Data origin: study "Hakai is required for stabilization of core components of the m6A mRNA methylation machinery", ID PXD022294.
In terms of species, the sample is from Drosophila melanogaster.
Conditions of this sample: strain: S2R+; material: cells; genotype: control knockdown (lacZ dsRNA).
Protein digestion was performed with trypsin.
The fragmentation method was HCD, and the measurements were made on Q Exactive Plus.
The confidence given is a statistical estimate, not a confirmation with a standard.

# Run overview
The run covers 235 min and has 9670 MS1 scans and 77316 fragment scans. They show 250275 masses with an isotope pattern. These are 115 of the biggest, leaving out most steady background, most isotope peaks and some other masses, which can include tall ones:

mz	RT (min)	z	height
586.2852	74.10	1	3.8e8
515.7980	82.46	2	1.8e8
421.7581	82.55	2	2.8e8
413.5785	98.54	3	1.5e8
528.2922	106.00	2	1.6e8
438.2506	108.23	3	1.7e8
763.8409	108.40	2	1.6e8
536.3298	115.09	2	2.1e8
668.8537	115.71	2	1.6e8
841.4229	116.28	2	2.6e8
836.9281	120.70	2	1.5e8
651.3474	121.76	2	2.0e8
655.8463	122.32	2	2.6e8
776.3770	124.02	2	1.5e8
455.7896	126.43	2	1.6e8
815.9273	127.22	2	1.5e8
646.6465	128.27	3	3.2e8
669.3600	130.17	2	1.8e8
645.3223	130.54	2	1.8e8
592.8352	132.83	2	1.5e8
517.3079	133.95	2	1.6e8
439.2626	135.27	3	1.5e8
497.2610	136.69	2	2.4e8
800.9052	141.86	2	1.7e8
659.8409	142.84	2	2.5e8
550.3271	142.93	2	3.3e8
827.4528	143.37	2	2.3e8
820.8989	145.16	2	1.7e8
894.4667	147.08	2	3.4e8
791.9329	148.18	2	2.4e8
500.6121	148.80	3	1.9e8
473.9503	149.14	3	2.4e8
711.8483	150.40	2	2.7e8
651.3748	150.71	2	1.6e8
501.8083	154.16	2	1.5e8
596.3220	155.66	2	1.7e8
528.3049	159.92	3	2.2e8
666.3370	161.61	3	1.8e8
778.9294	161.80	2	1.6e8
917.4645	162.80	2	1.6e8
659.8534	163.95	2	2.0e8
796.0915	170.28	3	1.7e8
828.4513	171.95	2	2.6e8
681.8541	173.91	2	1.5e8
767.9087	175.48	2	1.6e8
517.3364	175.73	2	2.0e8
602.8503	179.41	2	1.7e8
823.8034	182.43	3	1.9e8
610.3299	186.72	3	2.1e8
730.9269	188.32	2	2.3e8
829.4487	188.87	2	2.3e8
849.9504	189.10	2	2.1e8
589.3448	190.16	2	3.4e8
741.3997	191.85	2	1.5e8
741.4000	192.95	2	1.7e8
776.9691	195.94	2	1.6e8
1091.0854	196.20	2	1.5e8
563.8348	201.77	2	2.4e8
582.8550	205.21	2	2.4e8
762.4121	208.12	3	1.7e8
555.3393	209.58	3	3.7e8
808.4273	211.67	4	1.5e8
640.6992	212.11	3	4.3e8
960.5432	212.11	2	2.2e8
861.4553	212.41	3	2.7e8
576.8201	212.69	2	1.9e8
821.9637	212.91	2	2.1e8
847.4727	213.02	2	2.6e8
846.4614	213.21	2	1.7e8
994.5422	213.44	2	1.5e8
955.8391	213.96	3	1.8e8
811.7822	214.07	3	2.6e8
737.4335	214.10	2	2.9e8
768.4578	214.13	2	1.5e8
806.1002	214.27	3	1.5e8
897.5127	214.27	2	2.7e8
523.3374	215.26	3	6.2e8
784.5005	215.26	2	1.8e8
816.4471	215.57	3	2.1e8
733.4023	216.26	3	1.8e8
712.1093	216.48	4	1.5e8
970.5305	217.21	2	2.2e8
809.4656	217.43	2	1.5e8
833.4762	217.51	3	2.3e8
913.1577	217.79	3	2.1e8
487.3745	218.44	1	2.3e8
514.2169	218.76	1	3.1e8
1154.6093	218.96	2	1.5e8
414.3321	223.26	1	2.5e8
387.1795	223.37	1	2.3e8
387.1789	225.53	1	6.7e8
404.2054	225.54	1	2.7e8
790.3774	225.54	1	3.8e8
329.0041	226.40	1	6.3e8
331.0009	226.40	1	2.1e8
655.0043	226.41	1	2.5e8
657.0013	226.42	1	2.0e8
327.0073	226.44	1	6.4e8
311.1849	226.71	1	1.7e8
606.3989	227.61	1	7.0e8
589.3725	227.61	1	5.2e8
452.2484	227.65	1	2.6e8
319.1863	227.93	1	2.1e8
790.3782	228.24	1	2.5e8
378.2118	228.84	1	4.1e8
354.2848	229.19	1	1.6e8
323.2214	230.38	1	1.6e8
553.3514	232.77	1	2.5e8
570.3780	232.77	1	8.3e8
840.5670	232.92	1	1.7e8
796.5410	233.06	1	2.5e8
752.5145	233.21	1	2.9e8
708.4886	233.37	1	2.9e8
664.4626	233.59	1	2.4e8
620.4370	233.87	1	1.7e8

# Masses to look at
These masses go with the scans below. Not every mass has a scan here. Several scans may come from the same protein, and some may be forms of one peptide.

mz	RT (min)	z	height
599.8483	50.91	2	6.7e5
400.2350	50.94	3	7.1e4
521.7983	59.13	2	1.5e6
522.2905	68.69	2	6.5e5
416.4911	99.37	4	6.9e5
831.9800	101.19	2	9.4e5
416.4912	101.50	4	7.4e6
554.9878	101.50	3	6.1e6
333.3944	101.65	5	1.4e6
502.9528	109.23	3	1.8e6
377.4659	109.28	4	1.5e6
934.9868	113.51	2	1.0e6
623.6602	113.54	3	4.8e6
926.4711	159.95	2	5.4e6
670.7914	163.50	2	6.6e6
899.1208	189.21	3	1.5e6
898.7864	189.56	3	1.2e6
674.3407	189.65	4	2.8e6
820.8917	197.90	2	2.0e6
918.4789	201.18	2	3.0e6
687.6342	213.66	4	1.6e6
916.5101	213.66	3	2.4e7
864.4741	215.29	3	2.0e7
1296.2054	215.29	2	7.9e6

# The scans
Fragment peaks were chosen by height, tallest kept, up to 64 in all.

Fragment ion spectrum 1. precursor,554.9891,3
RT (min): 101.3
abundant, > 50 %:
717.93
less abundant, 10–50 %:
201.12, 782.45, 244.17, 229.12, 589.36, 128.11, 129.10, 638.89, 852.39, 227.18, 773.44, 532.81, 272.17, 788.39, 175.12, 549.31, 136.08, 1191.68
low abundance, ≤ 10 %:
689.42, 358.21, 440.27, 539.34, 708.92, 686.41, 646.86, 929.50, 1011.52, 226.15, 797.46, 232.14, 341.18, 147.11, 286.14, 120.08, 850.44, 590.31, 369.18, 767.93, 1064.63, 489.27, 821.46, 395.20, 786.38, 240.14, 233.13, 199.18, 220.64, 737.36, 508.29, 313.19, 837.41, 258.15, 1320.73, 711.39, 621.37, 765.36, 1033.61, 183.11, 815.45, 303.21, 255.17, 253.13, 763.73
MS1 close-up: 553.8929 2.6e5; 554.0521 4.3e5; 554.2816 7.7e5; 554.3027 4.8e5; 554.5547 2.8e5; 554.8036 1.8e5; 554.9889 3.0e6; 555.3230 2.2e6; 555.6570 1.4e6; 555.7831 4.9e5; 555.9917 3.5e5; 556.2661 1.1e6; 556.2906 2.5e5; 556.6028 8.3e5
Match: KLEHLINEFVHKR
Reliability: 90%
Runners-up: VEGTVIPRPAATINPK (prob. 5%)
Protein: Dynein heavy chain, cytoplasmic (Dhc64C, P37276)
Annotated peaks (best match):
y1 175.12
y2 303.21
y3 440.27
y3++ 220.64
y4 539.34
y5 686.41
y6 815.45
y7 929.50
y10++ 646.86
y11++ 711.39
y12++ 767.93
b4 508.29
b5 621.37
b8++ 489.27
precursor-NH3+++ 549.31
immonium F 120.08

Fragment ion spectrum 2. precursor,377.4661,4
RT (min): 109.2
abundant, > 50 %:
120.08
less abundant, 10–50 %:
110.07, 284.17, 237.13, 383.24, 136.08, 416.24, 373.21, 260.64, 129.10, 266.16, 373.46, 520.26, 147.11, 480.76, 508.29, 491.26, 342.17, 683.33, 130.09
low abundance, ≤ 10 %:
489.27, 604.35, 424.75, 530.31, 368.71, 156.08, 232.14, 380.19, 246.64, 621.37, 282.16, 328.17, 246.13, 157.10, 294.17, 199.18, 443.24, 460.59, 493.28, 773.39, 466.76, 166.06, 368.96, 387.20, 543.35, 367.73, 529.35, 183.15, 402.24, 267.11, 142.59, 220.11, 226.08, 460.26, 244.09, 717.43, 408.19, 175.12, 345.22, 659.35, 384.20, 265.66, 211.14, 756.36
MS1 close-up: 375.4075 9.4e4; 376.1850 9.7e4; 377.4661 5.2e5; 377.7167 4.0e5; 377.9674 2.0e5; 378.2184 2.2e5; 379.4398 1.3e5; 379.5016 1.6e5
Against scan 1, the neutral mass is about 156.11 Da lighter. Recurring here: scan 1's b4, b5 and b8++. Moved by the same mass, divided by the ion's charge: scan 1's y3 to 284.17 (y2 here), y3++ to 142.59 (y2++ here), y4 to 383.24 (y3 here), y5 to 530.31 (y4 here), y6 to 659.35 (y5 here).
Match: KLEHLINEFVHK
Reliability: 99%
Protein: Dynein heavy chain, cytoplasmic (Dhc64C, P37276)
Annotated peaks:
y1 147.11
y2 284.17
y2++ 142.59
y3 383.24
y4 530.31
y4++ 265.66
y5 659.35
y6 773.39
y6++ 387.20
y11+++ 460.26
b4 508.29
b5 621.37
b6++ 367.73
b7++ 424.75
b8++ 489.27
y1-H2O 129.10
y1-NH3 130.09
y2-H2O 266.16
y6-NH3 756.36
b4-NH3 491.26
b4-NH3++ 246.13
b5-NH3 604.35
b6-NH3 717.43
b7-NH3++ 416.24
b8-NH3++ 480.76
precursor-NH3++++ 373.21
int NE-H2O 226.08
int VH 237.13
int NE 244.09
int EH 267.11
int LEH 380.19
int FVH 384.20
int LEHL 493.28
immonium H 110.07
immonium F 120.08
precursor-NH3++++ iso1 373.46
y11+++ iso1 460.59

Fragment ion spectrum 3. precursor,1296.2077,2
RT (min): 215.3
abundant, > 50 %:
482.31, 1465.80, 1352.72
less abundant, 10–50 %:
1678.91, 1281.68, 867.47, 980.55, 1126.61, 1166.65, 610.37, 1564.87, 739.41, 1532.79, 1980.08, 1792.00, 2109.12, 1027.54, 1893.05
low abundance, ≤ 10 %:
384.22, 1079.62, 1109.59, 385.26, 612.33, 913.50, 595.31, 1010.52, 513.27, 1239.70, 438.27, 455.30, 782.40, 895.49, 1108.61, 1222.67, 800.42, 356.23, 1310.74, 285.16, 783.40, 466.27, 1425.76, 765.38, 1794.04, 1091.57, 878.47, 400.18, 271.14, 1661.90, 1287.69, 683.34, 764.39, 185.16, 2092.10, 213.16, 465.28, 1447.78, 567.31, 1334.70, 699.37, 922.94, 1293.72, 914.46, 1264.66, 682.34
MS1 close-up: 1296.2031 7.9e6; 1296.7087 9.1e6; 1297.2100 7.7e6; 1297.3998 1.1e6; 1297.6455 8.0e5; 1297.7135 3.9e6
Match: VLGNVESTLNVLADSVLQEQPPLR
Reliability: 99%
Protein: Dynein heavy chain, cytoplasmic (Dhc64C, P37276)
Annotated peaks:
y3 385.26
y4 482.31
y5 610.37
y6 739.41
y7 867.47
y8 980.55
y9 1079.62
y10 1166.65
y11 1281.68
y12 1352.72
y13 1465.80
y14 1564.87
y15 1678.91
y16 1792.00
y17 1893.05
y18 1980.08
y19 2109.12
b2 213.16
b4 384.22
b6 612.33
b7 699.37
b8 800.42
b9 913.50
b10 1027.54
b11 1126.61
b12 1239.70
b13 1310.74
b14 1425.76
y11-NH3 1264.66
y12-H2O 1334.70
y13-H2O 1447.78
b5-H2O 465.28
b5-NH3 466.27
b6-NH3 595.31
b7-NH3 682.34
b8-H2O 782.40
b8-NH3 783.40
b9-H2O 895.49
b10-NH3 1010.52
b11-H2O 1108.61
b11-NH3 1109.59
b12-NH3 1222.67
b13-NH3 1293.72
b20-H2O 2092.10
a2 185.16
a4 356.23
precursor-NH3++ 1287.69
int GNV 271.14
int LGN 285.16
int GNVE 400.18

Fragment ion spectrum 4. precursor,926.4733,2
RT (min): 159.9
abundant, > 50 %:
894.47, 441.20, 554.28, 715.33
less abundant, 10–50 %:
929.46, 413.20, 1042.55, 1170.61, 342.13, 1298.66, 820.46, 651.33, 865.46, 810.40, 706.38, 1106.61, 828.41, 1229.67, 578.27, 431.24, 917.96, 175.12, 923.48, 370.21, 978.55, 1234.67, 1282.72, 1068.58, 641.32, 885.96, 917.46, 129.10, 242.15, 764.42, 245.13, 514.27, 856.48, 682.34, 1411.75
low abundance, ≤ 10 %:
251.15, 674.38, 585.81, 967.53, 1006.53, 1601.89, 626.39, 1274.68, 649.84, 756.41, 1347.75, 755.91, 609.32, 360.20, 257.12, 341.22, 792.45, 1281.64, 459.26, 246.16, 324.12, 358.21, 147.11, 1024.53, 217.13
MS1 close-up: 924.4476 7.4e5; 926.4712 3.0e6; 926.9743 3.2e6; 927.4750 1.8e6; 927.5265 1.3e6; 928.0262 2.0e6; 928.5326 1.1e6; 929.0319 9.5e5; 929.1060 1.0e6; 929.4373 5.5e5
Match: (-17.03)-QTEVLQQLTIHM(+15.99)ANAR
Reliability: 99%
Protein: Dynein heavy chain, cytoplasmic (Dhc64C, P37276)
Annotated peaks:
y1 175.12
y2 246.16
y3 360.20
y4 431.24
y5 578.27
y6 715.33
y7 828.41
y8 929.46
y9 1042.55
y10 1170.61
y10++ 585.81
y11 1298.66
y11++ 649.84
y12 1411.75
y12++ 706.38
y13++ 755.91
b3 342.13
b4 441.20
b5 554.28
b6 682.34
b7 810.40
b8 923.48
b9 1024.53
b11 1274.68
y5-CH4SO 514.27
y6-CH4SO 651.33
y7-CH4SO 764.42
y8-CH4SO 865.46
y9-CH4SO 978.55
y10-CH4SO 1106.61
y11-CH4SO 1234.67
y11-NH3 1281.64
y11-NH3++ 641.32
y12-CH4SO 1347.75
y12-CH4SO++ 674.38
b3-H2O 324.12
b9-H2O 1006.53
a4 413.20
precursor-CH4SO++ 894.47
precursor-H2O++ 917.46
precursor-NH3++ 917.96
int LQ 242.15
int IH 251.15
int QQ 257.12
int VLQ 341.22
int LQQ 370.21
y13++ iso1 756.41

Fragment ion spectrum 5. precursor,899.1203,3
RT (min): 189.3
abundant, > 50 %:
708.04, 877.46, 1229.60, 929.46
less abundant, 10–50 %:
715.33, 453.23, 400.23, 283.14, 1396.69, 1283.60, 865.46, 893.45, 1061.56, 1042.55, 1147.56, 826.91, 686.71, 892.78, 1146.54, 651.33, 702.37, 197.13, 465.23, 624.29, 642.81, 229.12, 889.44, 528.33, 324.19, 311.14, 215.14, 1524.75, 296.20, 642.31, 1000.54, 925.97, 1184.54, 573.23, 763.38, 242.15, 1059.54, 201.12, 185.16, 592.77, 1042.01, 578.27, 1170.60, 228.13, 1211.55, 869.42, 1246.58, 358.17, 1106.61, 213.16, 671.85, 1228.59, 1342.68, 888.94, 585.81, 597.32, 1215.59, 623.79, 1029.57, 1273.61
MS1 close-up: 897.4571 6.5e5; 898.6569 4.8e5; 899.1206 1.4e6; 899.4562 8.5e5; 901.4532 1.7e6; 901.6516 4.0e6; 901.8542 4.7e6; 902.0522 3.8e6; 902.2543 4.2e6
Match: FYFDPRQTEVLQQLTIHM(+15.99)ANAR with an M+1 precursor
Reliability: 90%
Protein: Dynein heavy chain, cytoplasmic (Dhc64C, P37276)
Annotated peaks:
y5 578.27
y6 715.33
y6++ 358.17
y8 929.46
y8++ 465.23
y9 1042.55
y10 1170.60
y10++ 585.81
y18++ 1061.56
b2 311.14
b4 573.23
b9 1184.54
b9++ 592.77
b10 1283.60
b10++ 642.31
b11 1396.69
b12 1524.75
b13++ 826.91
y6-CH4SO 651.33
y8-CH4SO 865.46
y10-CH4SO 1106.61
y16-H2O++ 925.97
y18-CH4SO++ 1029.57
a2 283.14
precursor-CH4SO+++ 877.46
precursor-H2O+++ 892.78
b10++ iso1 642.81

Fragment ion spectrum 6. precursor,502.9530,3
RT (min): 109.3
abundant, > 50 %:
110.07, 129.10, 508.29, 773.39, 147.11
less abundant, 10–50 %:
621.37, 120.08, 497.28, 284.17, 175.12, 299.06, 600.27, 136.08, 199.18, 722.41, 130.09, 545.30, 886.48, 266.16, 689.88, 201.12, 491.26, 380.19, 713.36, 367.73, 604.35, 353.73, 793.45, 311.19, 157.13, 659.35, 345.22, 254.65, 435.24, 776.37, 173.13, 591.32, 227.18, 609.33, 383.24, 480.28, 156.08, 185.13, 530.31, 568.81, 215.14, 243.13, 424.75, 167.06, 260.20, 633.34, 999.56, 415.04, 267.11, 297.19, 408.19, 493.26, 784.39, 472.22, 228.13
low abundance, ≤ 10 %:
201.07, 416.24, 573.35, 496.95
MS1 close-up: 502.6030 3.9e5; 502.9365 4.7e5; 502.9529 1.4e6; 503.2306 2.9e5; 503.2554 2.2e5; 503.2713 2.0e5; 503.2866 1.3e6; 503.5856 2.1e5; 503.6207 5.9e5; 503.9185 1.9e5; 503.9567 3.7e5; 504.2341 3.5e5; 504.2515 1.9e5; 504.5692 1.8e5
The same neutral mass as scan 2, at another charge and at about the same time. The peaks in common include scan 2's b6++, b7++, y1, y2, y3, y4, y5 and y6.
Match: KLEHLINEFVHK
Reliability: 99%
Protein: Dynein heavy chain, cytoplasmic (Dhc64C, P37276)
Annotated peaks:
y1 147.11
y2 284.17
y3 383.24
y4 530.31
y5 659.35
y6 773.39
y7 886.48
y8 999.56
y9++ 568.81
y10++ 633.34
y11++ 689.88
b4 508.29
b4++ 254.65
b5 621.37
b5++ 311.19
b6++ 367.73
b7++ 424.75
y1-H2O 129.10
y1-NH3 130.09
y2-H2O 266.16
b4-NH3 491.26
b5-NH3 604.35
b7-NH3++ 416.24
precursor-H2O+++ 496.95
precursor-NH3+++ 497.28
int LI-CO 199.18
int LE-CO 215.14
int LI 227.18
int IN 228.13
int LE 243.13
int EH 267.11
int LEH 380.19
immonium H 110.07
immonium F 120.08
Probable second peptide in the scan: ERGEQLAIEYGIK (3+), giving y2 260.20, b4 472.22, y4 480.28, b5 600.27, y5 609.33, b6 713.36, y6 722.41, y7 793.45

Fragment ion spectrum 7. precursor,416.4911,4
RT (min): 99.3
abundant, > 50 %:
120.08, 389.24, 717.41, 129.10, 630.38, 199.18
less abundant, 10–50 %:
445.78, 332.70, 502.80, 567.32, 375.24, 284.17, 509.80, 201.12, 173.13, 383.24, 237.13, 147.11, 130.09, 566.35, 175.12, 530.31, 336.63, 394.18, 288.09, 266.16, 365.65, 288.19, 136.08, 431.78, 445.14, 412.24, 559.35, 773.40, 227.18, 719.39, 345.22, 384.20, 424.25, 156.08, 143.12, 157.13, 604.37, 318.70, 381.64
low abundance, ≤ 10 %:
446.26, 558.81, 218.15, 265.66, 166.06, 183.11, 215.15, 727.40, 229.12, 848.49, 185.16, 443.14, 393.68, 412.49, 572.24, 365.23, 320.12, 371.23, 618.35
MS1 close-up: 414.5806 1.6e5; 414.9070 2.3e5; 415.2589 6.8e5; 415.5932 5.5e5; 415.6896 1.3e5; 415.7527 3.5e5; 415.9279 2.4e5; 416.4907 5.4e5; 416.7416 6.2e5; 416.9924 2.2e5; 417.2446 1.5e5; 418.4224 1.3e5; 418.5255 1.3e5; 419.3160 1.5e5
Compared with scan 6, this peptide measures about 156.10 Da heavier. Shared peaks include scan 6's y1, y2, y3, y4 and y6. Shifted by that mass, divided by the ion's charge: scan 6's b4++ to 332.70 (b5++ here), b5++ to 389.24 (b6++ here), b6++ to 445.78 (b7++ here), b7++ to 502.80 (b8++ here).
Match: RKLEHLINEFVHK
Reliability: 99%
Protein: Dynein heavy chain, cytoplasmic (Dhc64C, P37276)
Annotated peaks:
y1 147.11
y2 284.17
y3 383.24
y4 530.31
y4++ 265.66
y6 773.40
b5++ 332.70
b6++ 389.24
b7++ 445.78
b8++ 502.80
b9++ 567.32
y1-H2O 129.10
y1-NH3 130.09
y2-H2O 266.16
y3-H2O 365.23
b9-NH3++ 558.81
precursor-NH3++++ 412.24
int KLE 371.23
int FVH 384.20
immonium F 120.08
precursor-NH3++++ iso1 412.49
Probable second peptide in the scan: LSALDIAK (2+), giving b2 201.12, y2 218.15, y4 446.26, y5 559.35, y6 630.38, y7 717.41

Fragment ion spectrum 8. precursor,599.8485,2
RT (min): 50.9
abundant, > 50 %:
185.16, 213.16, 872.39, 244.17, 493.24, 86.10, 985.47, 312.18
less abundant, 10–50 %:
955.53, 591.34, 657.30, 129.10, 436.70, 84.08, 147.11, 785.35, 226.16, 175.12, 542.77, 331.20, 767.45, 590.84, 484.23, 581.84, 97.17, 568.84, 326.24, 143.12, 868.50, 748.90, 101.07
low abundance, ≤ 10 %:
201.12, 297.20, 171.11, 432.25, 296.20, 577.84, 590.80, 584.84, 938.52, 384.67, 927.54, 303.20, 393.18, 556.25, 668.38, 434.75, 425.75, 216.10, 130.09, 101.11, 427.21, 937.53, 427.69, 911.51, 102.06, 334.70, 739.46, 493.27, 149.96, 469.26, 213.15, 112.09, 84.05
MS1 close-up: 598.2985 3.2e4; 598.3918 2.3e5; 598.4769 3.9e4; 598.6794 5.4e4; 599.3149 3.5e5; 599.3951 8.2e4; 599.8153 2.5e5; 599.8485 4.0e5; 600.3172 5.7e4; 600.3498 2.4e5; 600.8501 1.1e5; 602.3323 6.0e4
Match: RLLNNGVTSPK
Reliability: 99%
Protein: Dynein heavy chain, cytoplasmic (Dhc64C, P37276)
Annotated peaks:
y1 147.11
y2 244.17
y3 331.20
y4 432.25
b6 668.38
b6++ 334.70
b7 767.45
b8 868.50
b8++ 434.75
b9 955.53
y1-H2O 129.10
y1-NH3 130.09
y2-H2O 226.16
b8-H2O++ 425.75
b9-H2O 937.53
b9-H2O++ 469.26
a7 739.46
a9 927.54
precursor-H2O++ 590.84
precursor-NH3++ 591.34
immonium K-NH3 84.08
immonium L/I 86.10
immonium K 101.11
immonium R-NH3 112.09
Probable second peptide in the scan: LVLSQTEDHR (2+), giving y1 175.12, b2 213.16, y2 312.18, b3 326.24, y3 427.21, y4 556.25, y5 657.30, y6 785.35, y7 872.39, y8 985.47

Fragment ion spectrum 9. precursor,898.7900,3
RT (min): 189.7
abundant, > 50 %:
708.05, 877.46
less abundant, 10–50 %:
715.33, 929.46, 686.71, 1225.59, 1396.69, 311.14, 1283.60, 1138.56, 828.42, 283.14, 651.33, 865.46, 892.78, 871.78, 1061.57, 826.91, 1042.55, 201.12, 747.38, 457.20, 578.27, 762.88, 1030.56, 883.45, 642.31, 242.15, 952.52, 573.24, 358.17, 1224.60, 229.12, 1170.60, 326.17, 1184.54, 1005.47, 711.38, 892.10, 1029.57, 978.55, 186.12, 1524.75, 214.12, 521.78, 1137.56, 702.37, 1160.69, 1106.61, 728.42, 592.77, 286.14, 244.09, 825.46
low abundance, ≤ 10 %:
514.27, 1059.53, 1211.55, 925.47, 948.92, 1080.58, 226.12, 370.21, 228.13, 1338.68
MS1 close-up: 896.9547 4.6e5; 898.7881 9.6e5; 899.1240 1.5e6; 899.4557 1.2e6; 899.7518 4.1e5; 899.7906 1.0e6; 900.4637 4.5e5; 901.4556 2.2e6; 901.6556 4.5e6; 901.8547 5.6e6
Relative to scan 4, this peptide measures about 842.42 Da heavier. Recurring here: that scan's y5, y6, y7, y8, y9 and y10. Moved by the same mass: that scan's b3 to 1184.54 (b9 here), b4 to 1283.60 (b10 here), b5 to 1396.69 (b11 here), b6 to 1524.75 (b12 here).
Match: FYFDPRQTEVLQQLTIHM(+15.99)ANAR
Reliability: 99%
Protein: Dynein heavy chain, cytoplasmic (Dhc64C, P37276)
Annotated peaks:
y5 578.27
y6 715.33
y6++ 358.17
y7 828.42
y8 929.46
y9 1042.55
y9++ 521.78
y10 1170.60
y18++ 1061.57
b2 311.14
b4 573.24
b9 1184.54
b9++ 592.77
b10 1283.60
b10++ 642.31
b11 1396.69
b12 1524.75
b12++ 762.88
b13++ 826.91
b14++ 883.45
y5-CH4SO 514.27
y6-CH4SO 651.33
y6-CH4SO++ 326.17
y8-CH4SO 865.46
y9-CH4SO 978.55
y10-CH4SO 1106.61
y18-CH4SO++ 1029.57
b15-NH3++ 925.47
a2 283.14
precursor-CH4SO+++ 877.46
precursor-H2O+++ 892.78
int LQQ 370.21
int PRQTEV 711.38

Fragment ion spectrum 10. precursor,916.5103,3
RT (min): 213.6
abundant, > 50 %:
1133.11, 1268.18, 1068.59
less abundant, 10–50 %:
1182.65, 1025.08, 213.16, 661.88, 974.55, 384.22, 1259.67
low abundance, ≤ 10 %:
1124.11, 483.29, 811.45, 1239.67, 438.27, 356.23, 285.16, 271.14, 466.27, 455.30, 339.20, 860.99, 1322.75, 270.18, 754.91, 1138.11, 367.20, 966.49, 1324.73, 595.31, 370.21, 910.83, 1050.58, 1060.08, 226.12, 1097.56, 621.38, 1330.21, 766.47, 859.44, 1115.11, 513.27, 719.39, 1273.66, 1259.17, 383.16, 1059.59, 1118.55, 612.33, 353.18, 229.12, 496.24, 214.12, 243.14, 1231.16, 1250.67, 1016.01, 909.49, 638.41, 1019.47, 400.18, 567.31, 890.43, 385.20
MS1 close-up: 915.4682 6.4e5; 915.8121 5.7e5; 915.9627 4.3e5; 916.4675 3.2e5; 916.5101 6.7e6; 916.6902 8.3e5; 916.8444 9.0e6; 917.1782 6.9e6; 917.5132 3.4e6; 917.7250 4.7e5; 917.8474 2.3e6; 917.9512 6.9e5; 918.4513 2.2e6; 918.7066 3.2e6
Relative to scan 3, the neutral mass is about 156.11 Da heavier. The peaks in common include that scan's b2, b4 and b6. Shifted by that mass: that scan's y4 to 638.41 (y5 here), y5 to 766.47 (y6 here), y10 to 1322.75 (y11 here).
Match: VLGNVESTLNVLADSVLQEQPPLRR
Reliability: 99%
Protein: Dynein heavy chain, cytoplasmic (Dhc64C, P37276)
Annotated peaks:
y5 638.41
y6 766.47
y11 1322.75
y11++ 661.88
y12++ 719.39
y13++ 754.91
y14++ 811.45
y15++ 860.99
y17++ 974.55
y18++ 1025.08
y19++ 1068.59
y20++ 1133.11
y21++ 1182.65
y22++ 1239.67
y23++ 1268.18
y24++ 1324.73
b2 213.16
b3 270.18
b4 384.22
b5 483.29
b6 612.33
y5-NH3 621.38
y16-NH3++ 909.49
y19-H2O++ 1059.59
y19-NH3++ 1060.08
y20-H2O++ 1124.11
y22-NH3++ 1231.16
y23-H2O++ 1259.17
y23-NH3++ 1259.67
b4-NH3 367.20
b5-NH3 466.27
b6-NH3 595.31
a4 356.23
a5 455.30
precursor-NH3+++ 910.83
int NV 214.12
int QP 226.12
int VE 229.12
int GNV 271.14
int LGN 285.16
int GNVE 400.18

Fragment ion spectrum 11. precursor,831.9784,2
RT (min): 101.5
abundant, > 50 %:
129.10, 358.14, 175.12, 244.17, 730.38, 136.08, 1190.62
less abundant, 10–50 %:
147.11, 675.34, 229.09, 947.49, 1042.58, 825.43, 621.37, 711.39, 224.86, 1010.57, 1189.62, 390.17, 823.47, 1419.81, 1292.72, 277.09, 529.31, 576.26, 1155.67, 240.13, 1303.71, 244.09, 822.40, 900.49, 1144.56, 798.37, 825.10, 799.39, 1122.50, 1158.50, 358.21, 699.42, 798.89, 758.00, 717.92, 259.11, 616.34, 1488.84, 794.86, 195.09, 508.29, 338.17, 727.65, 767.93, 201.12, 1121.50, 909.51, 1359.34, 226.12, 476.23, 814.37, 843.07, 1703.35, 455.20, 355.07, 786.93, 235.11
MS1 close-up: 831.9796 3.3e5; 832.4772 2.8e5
The same neutral mass as scan 1, in a different charge state and at about the same time. The peaks in common include that scan's b4, b5, y1, y11++ and y12++.
Match: KLEHLINEFVHKR
Reliability: 99%
Protein: Dynein heavy chain, cytoplasmic (Dhc64C, P37276)
Annotated peaks:
y1 175.12
y8 1042.58
y9 1155.67
y10 1292.72
y11++ 711.39
y12++ 767.93
b4 508.29
b5 621.37
b12 1488.84
precursor-NH3++ 823.47

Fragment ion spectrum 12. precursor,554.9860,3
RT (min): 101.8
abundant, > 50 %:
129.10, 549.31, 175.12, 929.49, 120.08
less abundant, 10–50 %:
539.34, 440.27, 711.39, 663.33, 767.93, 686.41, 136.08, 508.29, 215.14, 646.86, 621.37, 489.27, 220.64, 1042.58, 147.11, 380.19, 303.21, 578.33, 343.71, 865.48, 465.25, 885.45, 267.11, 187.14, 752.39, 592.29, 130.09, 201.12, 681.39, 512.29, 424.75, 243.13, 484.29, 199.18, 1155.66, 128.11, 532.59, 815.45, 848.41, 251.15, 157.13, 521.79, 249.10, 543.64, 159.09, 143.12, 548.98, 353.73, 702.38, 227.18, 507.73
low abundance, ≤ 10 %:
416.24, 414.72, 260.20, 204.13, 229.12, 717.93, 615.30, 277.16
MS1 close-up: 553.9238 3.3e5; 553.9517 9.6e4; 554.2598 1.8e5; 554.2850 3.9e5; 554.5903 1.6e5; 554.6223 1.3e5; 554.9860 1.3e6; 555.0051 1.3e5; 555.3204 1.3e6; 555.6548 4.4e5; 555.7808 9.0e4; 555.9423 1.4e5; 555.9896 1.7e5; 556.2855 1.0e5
Same neutral mass as scan 11, in a different charge state and at about the same time. The peaks in common include scan 11's b4, b5, y1, y8, y9, y11++ and y12++.
Match: KLEHLINEFVHKR
Reliability: 99%
Protein: Dynein heavy chain, cytoplasmic (Dhc64C, P37276)
Annotated peaks:
y1 175.12
y2 303.21
y3 440.27
y3++ 220.64
y4 539.34
y5 686.41
y5++ 343.71
y6 815.45
y7 929.49
y7++ 465.25
y8 1042.58
y8++ 521.79
y9 1155.66
y9++ 578.33
y10++ 646.86
y11++ 711.39
y12++ 767.93
y12+++ 512.29
b4 508.29
b5 621.37
b7++ 424.75
b8++ 489.27
y11-H2O++ 702.38
b7-NH3++ 416.24
precursor-H2O+++ 548.98
precursor-NH3+++ 549.31
int LI-CO 199.18
int LE-CO 215.14
int LI 227.18
int LE 243.13
int EH-H2O 249.10
int HL 251.15
int EH 267.11
int LEH 380.19
immonium F 120.08

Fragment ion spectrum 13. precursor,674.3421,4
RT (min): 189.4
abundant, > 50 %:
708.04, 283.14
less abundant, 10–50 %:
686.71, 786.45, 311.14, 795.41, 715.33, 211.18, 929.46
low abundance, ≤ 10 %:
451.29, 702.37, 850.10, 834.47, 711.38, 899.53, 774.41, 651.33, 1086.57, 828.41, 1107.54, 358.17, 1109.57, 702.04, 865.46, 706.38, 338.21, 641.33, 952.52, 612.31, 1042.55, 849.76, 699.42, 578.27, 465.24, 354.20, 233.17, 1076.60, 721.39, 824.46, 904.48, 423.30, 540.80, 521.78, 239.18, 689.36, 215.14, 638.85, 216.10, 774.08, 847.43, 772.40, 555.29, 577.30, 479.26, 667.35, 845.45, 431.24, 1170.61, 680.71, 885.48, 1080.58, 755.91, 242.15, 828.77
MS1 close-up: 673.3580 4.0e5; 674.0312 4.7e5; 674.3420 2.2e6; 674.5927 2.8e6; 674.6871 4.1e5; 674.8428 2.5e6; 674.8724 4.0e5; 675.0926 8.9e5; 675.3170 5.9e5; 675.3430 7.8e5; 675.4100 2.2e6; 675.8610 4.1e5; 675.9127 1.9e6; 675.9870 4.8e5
The same neutral mass as scan 9, in a different charge state and at about the same time. The peaks in common include that scan's y5, y6, y6++, y7, y8, y9, y9++ and y10.
Match: FYFDPRQTEVLQQLTIHM(+15.99)ANAR
Reliability: 99%
Protein: Dynein heavy chain, cytoplasmic (Dhc64C, P37276)
Annotated peaks:
y4 431.24
y5 578.27
y6 715.33
y6++ 358.17
y7 828.41
y8 929.46
y8++ 465.24
y9 1042.55
y9++ 521.78
y10 1170.61
y12++ 706.38
y13++ 755.91
y18+++ 708.04
y20+++ 795.41
y21+++ 849.76
b2 311.14
y6-CH4SO 651.33
y8-CH4SO 865.46
y10-NH3++ 577.30
y11-NH3++ 641.33
a2 283.14
int LT 215.14
int LQ 242.15
int PRQTE 612.31
int PRQTEV 711.38
y21+++ iso1 850.10

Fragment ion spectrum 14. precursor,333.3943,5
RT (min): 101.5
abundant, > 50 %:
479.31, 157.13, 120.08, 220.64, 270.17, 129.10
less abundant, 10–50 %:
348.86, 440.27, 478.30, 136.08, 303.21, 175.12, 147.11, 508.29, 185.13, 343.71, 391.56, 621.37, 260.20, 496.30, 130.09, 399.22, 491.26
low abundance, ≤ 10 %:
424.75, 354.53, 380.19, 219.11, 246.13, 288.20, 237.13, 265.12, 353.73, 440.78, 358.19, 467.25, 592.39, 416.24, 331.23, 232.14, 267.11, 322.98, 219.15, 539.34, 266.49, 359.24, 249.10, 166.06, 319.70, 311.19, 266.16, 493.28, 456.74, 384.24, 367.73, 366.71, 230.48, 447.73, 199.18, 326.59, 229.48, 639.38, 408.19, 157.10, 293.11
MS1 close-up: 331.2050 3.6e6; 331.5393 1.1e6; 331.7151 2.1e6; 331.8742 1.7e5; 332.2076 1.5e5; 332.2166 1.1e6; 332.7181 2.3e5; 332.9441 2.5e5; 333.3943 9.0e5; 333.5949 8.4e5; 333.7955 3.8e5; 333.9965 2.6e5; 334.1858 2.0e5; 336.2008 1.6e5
Same neutral mass as scan 12, in a different charge state and at about the same time. Shared peaks include scan 12's b5, b7++, y1, y2, y3, y3++, y4 and y5++.
Match: KLEHLINEFVHKR
Reliability: 99%
Protein: Dynein heavy chain, cytoplasmic (Dhc64C, P37276)
Annotated peaks:
y1 175.12
y2 303.21
y3 440.27
y3++ 220.64
y4 539.34
y4++ 270.17
y5++ 343.71
y5+++ 229.48
b4 508.29
b5 621.37
b5++ 311.19
b6++ 367.73
b7++ 424.75
y6-H2O++ 399.22
y7-NH3++ 456.74
b4-NH3 491.26
b4-NH3++ 246.13
b7-NH3++ 416.24
int VH 237.13
int EH-H2O 249.10
int HK 266.16
int EH 267.11
int LEH 380.19
int LEHL 493.28
immonium F 120.08

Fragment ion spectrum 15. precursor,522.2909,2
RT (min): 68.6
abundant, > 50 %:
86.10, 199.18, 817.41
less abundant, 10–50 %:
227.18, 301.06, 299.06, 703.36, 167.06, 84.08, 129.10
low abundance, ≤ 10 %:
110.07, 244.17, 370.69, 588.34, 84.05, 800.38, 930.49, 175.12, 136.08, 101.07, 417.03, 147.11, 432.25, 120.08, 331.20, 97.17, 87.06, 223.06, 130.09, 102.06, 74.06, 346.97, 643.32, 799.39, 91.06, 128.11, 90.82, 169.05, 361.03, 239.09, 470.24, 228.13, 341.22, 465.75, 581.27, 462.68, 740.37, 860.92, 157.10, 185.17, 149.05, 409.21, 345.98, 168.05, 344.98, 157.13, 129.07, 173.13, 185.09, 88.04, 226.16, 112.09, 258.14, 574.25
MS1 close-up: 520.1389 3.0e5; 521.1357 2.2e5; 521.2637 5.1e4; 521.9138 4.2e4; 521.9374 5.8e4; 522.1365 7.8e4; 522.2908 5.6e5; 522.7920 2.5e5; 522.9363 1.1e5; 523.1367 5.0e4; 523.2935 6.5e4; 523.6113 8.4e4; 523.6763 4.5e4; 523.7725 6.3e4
Relative to scan 8, this peptide measures about 155.12 Da lighter. Shared peaks include scan 8's y1, y2, y3 and y4.
Match: LLNN(+0.98)GVTSPK
Reliability: 99%
Protein: Dynein heavy chain, cytoplasmic (Dhc64C, P37276)
Annotated peaks:
y1 147.11
y2 244.17
y3 331.20
y4 432.25
y6 588.34
y7 703.36
y8 817.41
y8++ 409.21
y9 930.49
y9++ 465.75
b2 227.18
b3 341.22
y1-H2O 129.10
y1-NH3 130.09
y2-H2O 226.16
y8-H2O 799.39
y8-NH3 800.38
a2 199.18
int GV 157.10
int SP 185.09
int LN 228.13
int GVT 258.14
immonium T 74.06
immonium K-NH3 84.08
immonium L/I 86.10
immonium N 87.06

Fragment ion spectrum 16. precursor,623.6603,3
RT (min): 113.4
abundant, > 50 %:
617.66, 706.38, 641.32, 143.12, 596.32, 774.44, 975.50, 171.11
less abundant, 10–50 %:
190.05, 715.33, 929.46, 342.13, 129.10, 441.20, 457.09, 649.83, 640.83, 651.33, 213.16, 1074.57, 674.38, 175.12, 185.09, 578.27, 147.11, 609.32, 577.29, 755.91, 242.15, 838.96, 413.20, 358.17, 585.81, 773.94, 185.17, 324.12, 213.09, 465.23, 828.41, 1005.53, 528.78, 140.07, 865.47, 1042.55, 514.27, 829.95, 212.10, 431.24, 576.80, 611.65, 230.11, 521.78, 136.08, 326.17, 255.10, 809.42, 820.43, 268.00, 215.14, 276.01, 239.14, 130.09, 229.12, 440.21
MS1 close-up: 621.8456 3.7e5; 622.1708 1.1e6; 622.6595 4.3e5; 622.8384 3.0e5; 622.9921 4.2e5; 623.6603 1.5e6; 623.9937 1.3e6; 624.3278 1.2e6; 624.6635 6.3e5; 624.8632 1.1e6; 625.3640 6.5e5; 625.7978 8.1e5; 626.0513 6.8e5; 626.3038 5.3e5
Compared with scan 4, this peptide measures about 17.03 Da heavier. Shared peaks include scan 4's y6, y7, y8, y9, y10++, y11++, y12++ and y13++.
Match: QTEVLQQLTIHM(+15.99)ANAR
Reliability: 99%
Protein: Dynein heavy chain, cytoplasmic (Dhc64C, P37276)
Annotated peaks:
y1 175.12
y4 431.24
y5 578.27
y6 715.33
y6++ 358.17
y7 828.41
y8 929.46
y8++ 465.23
y9 1042.55
y9++ 521.78
y10++ 585.81
y11++ 649.83
y12++ 706.38
y13++ 755.91
y14++ 820.43
b2 230.11
y5-CH4SO 514.27
y6-CH4SO 651.33
y6-CH4SO++ 326.17
y8-CH4SO 865.47
y10-H2O++ 576.80
y10-NH3++ 577.29
y11-H2O++ 640.83
y11-NH3++ 641.32
y12-CH4SO++ 674.38
b2-H2O 212.10
b2-NH3 213.09
b3-NH3 342.13
b4-H2O 440.21
b4-NH3 441.20
b7-H2O 809.42
precursor-H2O+++ 617.66
int VL-CO 185.17
int VL 213.16
int LT 215.14
int EV 229.12
int LQ 242.15

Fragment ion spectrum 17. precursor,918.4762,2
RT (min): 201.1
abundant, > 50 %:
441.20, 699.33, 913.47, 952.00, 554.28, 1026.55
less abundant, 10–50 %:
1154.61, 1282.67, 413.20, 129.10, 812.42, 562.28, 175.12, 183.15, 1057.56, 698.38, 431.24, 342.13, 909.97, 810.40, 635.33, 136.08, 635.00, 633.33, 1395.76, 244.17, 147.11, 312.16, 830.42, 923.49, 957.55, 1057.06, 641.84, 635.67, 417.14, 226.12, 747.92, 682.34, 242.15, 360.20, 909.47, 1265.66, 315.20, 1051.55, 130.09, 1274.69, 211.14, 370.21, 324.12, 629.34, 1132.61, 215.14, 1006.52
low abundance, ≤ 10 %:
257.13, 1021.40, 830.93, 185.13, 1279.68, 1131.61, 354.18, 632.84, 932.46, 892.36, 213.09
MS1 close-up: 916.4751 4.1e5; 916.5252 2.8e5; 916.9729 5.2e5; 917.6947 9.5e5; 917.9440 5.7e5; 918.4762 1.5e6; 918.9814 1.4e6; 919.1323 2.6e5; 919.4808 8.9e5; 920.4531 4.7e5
Compared with scan 4, this peptide measures about 15.99 Da lighter. Shared peaks include scan 4's b4, b5, b6, b7, b8, y1, y3 and y4. Shifted by that mass: scan 4's y5 to 562.28, y6 to 699.33, y7 to 812.42, y8 to 913.47, y9 to 1026.55.
Match: (-17.03)-QTEVLQQLTIHMANAR
Reliability: 99%
Protein: Dynein heavy chain, cytoplasmic (Dhc64C, P37276)
Annotated peaks:
y1 175.12
y3 360.20
y4 431.24
y5 562.28
y6 699.33
y7 812.42
y8 913.47
y9 1026.55
y10 1154.61
y11 1282.67
y11++ 641.84
y12 1395.76
y12++ 698.38
y13++ 747.92
b2 213.09
b3 342.13
b4 441.20
b5 554.28
b6 682.34
b7 810.40
b8 923.49
y11-NH3++ 633.33
b3-H2O 324.12
b9-H2O 1006.52
a4 413.20
precursor-H2O++ 909.47
precursor-NH3++ 909.97
int LT 215.14
int LQ 242.15
int QQ 257.13
int LQQ 370.21

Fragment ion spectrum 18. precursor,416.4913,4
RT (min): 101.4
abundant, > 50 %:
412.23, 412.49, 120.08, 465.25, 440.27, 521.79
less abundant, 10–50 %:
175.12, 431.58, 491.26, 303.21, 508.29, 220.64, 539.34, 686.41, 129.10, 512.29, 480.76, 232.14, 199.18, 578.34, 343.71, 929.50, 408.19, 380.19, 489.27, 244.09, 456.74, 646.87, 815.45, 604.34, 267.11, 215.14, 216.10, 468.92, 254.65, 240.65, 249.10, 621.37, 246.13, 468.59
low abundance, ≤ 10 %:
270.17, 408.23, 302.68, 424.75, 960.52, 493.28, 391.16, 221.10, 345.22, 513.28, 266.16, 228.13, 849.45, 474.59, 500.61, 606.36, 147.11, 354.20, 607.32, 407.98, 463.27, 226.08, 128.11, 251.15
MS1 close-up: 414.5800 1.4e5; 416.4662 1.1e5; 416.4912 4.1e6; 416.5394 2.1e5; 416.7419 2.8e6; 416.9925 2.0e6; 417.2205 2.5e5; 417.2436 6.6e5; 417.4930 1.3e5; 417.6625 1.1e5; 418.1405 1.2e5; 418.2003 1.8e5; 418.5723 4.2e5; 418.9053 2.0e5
The same neutral mass as scan 12, in a different charge state and at about the same time. Shared peaks include that scan's y5++, y6, y7, y7++, y8++, y9++, y10++ and y12+++.
Match: KLEHLINEFVHKR
Reliability: 99%
Protein: Dynein heavy chain, cytoplasmic (Dhc64C, P37276)
Annotated peaks:
y1 175.12
y2 303.21
y3 440.27
y3++ 220.64
y4 539.34
y4++ 270.17
y5 686.41
y5++ 343.71
y6 815.45
y6++ 408.23
y7 929.50
y7++ 465.25
y8++ 521.79
y9++ 578.34
y10++ 646.87
y10+++ 431.58
y11+++ 474.59
y12+++ 512.29
b4 508.29
b4++ 254.65
b5 621.37
b7++ 424.75
b8++ 489.27
y7-NH3++ 456.74
y8-NH3++ 513.28
b3-NH3 354.20
b4-NH3 491.26
b4-NH3++ 246.13
b5-NH3 604.34
b5-NH3++ 302.68
b8-NH3 960.52
b8-NH3++ 480.76
precursor-NH3++++ 412.23
int NE-CO 216.10
int NE-H2O 226.08
int IN 228.13
int NE 244.09
int EH-H2O 249.10
int HL 251.15
int HK 266.16
int EH 267.11
int LEH 380.19
int NEF 391.16
int LEHL 493.28
immonium F 120.08
precursor-NH3++++ iso1 412.49

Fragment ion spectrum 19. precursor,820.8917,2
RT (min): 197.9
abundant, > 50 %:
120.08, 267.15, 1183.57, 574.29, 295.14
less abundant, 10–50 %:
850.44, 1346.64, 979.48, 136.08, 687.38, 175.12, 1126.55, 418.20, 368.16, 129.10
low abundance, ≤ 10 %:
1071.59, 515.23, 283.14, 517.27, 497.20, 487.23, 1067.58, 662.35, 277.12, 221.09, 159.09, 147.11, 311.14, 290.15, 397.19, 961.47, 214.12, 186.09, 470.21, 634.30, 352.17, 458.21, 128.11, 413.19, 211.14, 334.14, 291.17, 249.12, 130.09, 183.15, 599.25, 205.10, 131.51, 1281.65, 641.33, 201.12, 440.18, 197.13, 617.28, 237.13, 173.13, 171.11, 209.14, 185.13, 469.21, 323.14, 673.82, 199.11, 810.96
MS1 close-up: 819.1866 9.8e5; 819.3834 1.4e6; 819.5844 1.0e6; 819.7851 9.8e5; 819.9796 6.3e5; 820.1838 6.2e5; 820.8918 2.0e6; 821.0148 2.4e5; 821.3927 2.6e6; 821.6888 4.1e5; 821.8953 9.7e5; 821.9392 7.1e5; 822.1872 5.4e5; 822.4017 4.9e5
Match: FFYGFEYLGVQDR
Reliability: 99%
Protein: Dynein heavy chain, cytoplasmic (Dhc64C, P37276)
Annotated peaks:
y1 175.12
y2 290.15
y3 418.20
y4 517.27
y5 574.29
y6 687.38
y7 850.44
y8 979.48
y9 1126.55
y10 1183.57
y11 1346.64
y11++ 673.82
b2 295.14
b3 458.21
b4 515.23
y8-H2O 961.47
a2 267.15
a4 487.23
int LG 171.11
int GF 205.10
int YG 221.09
int FE-CO 249.12
int FE 277.12
int FY-CO 283.14
int FY 311.14
int GFE 334.14
int FYG 368.16
int FEY 440.18
int YGFE 497.20
immonium F 120.08
immonium Y 136.08

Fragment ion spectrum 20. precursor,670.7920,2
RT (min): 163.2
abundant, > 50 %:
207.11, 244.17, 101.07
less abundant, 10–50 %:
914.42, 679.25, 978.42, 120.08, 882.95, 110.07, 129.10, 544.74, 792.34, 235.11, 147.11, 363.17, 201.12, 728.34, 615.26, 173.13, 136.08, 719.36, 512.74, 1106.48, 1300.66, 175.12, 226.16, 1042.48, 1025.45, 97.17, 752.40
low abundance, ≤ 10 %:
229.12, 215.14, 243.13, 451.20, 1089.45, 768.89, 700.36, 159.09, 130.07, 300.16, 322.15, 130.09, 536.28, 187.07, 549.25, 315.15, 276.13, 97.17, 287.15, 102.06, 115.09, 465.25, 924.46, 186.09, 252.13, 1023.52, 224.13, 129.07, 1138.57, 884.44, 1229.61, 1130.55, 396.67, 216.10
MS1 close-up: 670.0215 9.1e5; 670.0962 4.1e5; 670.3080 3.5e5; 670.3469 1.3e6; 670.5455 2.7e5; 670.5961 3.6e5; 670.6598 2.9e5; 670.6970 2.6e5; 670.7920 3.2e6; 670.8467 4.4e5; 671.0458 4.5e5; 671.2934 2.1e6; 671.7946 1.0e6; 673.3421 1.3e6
Match: SFQWLC(+125.05)EM(+15.99)R
Reliability: 99%
Protein: Dynein heavy chain, cytoplasmic (Dhc64C, P37276)
Annotated peaks:
y1 175.12
y2 322.15
y3 451.20
y4 679.25
y5 792.34
y5++ 396.67
y6 978.42
y7 1106.48
b2 235.11
b3 363.17
b4 549.25
y4-CH4SO 615.26
y5-CH4SO 728.34
y6-CH4SO 914.42
y7-CH4SO 1042.48
y7-NH3 1089.45
y7-H2O++ 544.74
a2 207.11
immonium Q 101.07
immonium E 102.06
immonium F 120.08
immonium W 159.09

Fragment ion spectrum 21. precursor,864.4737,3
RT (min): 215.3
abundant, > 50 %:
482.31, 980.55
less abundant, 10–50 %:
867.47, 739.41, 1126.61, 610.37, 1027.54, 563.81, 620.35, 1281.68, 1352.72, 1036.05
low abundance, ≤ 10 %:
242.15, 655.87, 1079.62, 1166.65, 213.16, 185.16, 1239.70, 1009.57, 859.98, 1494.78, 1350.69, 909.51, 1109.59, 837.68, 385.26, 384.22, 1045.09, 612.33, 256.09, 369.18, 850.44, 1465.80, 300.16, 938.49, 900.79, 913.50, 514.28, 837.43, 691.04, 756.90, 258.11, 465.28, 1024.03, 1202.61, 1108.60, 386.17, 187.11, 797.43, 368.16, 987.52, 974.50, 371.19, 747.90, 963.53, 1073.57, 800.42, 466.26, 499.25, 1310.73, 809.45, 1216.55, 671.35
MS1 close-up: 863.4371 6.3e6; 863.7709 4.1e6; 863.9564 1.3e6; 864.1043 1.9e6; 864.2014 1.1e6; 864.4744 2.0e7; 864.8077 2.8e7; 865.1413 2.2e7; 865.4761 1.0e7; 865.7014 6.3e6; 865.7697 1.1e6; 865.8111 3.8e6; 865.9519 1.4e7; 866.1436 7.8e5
The same neutral mass as scan 3, at another charge and at about the same time. The peaks in common include scan 3's y6, y7, y8, y9, y10, y11, y12 and y13.
Match: VLGNVESTLNVLADSVLQEQPPLR
Reliability: 99%
Protein: Dynein heavy chain, cytoplasmic (Dhc64C, P37276)
Annotated peaks:
y3 385.26
y4 482.31
y5 610.37
y6 739.41
y7 867.47
y8 980.55
y9 1079.62
y10 1166.65
y11 1281.68
y12 1352.72
y13 1465.80
b2 213.16
b4 384.22
b6 612.33
b8 800.42
b9 913.50
b10 1027.54
b11 1126.61
b12 1239.70
b13 1310.73
y7-NH3 850.44
y8-NH3 963.53
b5-H2O 465.28
b5-NH3 466.26
b11-H2O 1108.60
b11-NH3 1109.59
b15-H2O 1494.78
a2 185.16
int SV 187.11
int LQ 242.15
int QE 258.11
int LAD 300.16
int QEQ-H2O 368.16
int LQE 371.19
int QEQ 386.17
int LQEQ 499.25

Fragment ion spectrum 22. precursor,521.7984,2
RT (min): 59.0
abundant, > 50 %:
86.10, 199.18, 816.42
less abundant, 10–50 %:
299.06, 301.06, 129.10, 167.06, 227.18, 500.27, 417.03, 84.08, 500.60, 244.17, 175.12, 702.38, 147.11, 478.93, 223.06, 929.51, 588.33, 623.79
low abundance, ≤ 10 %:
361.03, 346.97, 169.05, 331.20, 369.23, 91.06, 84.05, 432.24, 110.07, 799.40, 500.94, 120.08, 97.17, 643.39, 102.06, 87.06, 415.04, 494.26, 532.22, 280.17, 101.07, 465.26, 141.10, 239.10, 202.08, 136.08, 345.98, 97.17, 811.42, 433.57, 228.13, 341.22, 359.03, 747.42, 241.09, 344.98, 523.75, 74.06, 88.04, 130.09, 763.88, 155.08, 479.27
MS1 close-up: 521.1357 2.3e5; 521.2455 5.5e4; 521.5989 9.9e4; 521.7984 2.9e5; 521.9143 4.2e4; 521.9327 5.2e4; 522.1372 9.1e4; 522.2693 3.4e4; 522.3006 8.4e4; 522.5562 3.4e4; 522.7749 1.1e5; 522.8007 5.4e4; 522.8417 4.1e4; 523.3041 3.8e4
Against scan 15, this peptide measures about 0.98 Da lighter. The peaks in common include that scan's b2, b3, y1, y2, y3, y4 and y6. Moved by the same mass, divided by the ion's charge: that scan's y7 to 702.38, y8 to 816.42, y9 to 929.51, y9++ to 465.26.
Match: LLNNGVTSPK
Reliability: 99%
Protein: Dynein heavy chain, cytoplasmic (Dhc64C, P37276)
Annotated peaks:
y1 147.11
y2 244.17
y3 331.20
y4 432.24
y6 588.33
y7 702.38
y8 816.42
y9 929.51
y9++ 465.26
b2 227.18
b3 341.22
y1-H2O 129.10
y1-NH3 130.09
y8-NH3 799.40
a2 199.18
int LN 228.13
immonium T 74.06
immonium K-NH3 84.08
immonium L/I 86.10
immonium N 87.06

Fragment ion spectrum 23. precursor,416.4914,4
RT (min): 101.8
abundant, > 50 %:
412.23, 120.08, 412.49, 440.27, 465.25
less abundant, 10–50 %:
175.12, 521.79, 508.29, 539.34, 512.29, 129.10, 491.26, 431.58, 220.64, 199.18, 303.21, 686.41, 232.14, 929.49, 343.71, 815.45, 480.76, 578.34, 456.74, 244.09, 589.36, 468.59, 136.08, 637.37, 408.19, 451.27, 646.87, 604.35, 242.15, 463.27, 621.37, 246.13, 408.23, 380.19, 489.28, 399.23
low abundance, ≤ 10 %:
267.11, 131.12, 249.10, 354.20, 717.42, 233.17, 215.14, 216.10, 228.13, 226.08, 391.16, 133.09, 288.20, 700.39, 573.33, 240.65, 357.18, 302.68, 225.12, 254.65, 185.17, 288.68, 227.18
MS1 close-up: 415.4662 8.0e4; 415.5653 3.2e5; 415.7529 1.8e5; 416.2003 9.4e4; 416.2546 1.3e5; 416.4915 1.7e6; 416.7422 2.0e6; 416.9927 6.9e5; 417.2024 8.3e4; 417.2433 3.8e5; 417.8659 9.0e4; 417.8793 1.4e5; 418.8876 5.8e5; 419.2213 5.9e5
Same neutral mass as scan 12, at another charge and at about the same time. Recurring here: scan 12's y5++, y6, y7, y7++, y8++, y9++, y10++ and y12+++.
Match: KLEHLINEFVHKR
Reliability: 99%
Protein: Dynein heavy chain, cytoplasmic (Dhc64C, P37276)
Annotated peaks:
y1 175.12
y2 303.21
y3 440.27
y3++ 220.64
y4 539.34
y5 686.41
y5++ 343.71
y6 815.45
y6++ 408.23
y7 929.49
y7++ 465.25
y8++ 521.79
y9++ 578.34
y10++ 646.87
y10+++ 431.58
y12+++ 512.29
b4 508.29
b4++ 254.65
b5 621.37
b8++ 489.28
y6-H2O++ 399.23
y7-NH3++ 456.74
b3-NH3 354.20
b4-NH3 491.26
b4-NH3++ 246.13
b5-NH3 604.35
b5-NH3++ 302.68
b8-NH3++ 480.76
precursor-NH3++++ 412.23
int LI-CO 199.18
int NE-CO 216.10
int NE-H2O 226.08
int LI 227.18
int IN 228.13
int NE 244.09
int EH-H2O 249.10
int EH 267.11
int INE 357.18
int LEH 380.19
int NEF 391.16
immonium F 120.08
precursor-NH3++++ iso1 412.49

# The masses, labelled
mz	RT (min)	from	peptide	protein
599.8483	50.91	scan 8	RLLNNGVTSPK	Dhc64C
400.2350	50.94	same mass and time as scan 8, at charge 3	RLLNNGVTSPK	Dhc64C
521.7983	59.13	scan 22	LLNNGVTSPK	Dhc64C
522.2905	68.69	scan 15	LLNN(+0.98)GVTSPK	Dhc64C
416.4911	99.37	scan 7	RKLEHLINEFVHK	Dhc64C
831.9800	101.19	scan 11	KLEHLINEFVHKR	Dhc64C
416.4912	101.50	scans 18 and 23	KLEHLINEFVHKR	Dhc64C
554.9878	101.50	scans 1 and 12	KLEHLINEFVHKR	Dhc64C
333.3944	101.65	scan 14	KLEHLINEFVHKR	Dhc64C
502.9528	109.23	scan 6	KLEHLINEFVHK	Dhc64C
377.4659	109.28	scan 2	KLEHLINEFVHK	Dhc64C
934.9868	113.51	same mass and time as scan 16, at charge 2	QTEVLQQLTIHM(+15.99)ANAR	Dhc64C
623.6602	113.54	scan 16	QTEVLQQLTIHM(+15.99)ANAR	Dhc64C
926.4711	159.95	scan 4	(-17.03)-QTEVLQQLTIHM(+15.99)ANAR	Dhc64C
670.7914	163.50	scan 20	SFQWLC(+125.05)EM(+15.99)R	Dhc64C
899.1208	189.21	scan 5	FYFDPRQTEVLQQLTIHM(+15.99)ANAR with an M+1 precursor	Dhc64C
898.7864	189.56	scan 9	FYFDPRQTEVLQQLTIHM(+15.99)ANAR	Dhc64C
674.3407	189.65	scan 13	FYFDPRQTEVLQQLTIHM(+15.99)ANAR	Dhc64C
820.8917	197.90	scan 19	FFYGFEYLGVQDR	Dhc64C
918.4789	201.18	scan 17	(-17.03)-QTEVLQQLTIHMANAR	Dhc64C
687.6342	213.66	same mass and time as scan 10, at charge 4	VLGNVESTLNVLADSVLQEQPPLRR	Dhc64C
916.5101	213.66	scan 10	VLGNVESTLNVLADSVLQEQPPLRR	Dhc64C
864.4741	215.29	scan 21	VLGNVESTLNVLADSVLQEQPPLR	Dhc64C
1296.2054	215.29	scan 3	VLGNVESTLNVLADSVLQEQPPLR	Dhc64C

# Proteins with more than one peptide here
- Scans 1, 2, 3, 4, 5, 6, 7, 8, 9, 10, 11, 12, 13, 14, 15, 16, 17, 18, 19, 20, 21, 22 and 23: 11 peptides of Dynein heavy chain, cytoplasmic (Dhc64C, P37276). These scans cover residues 1770-1808 and 1813-1867 of its 4639 residues.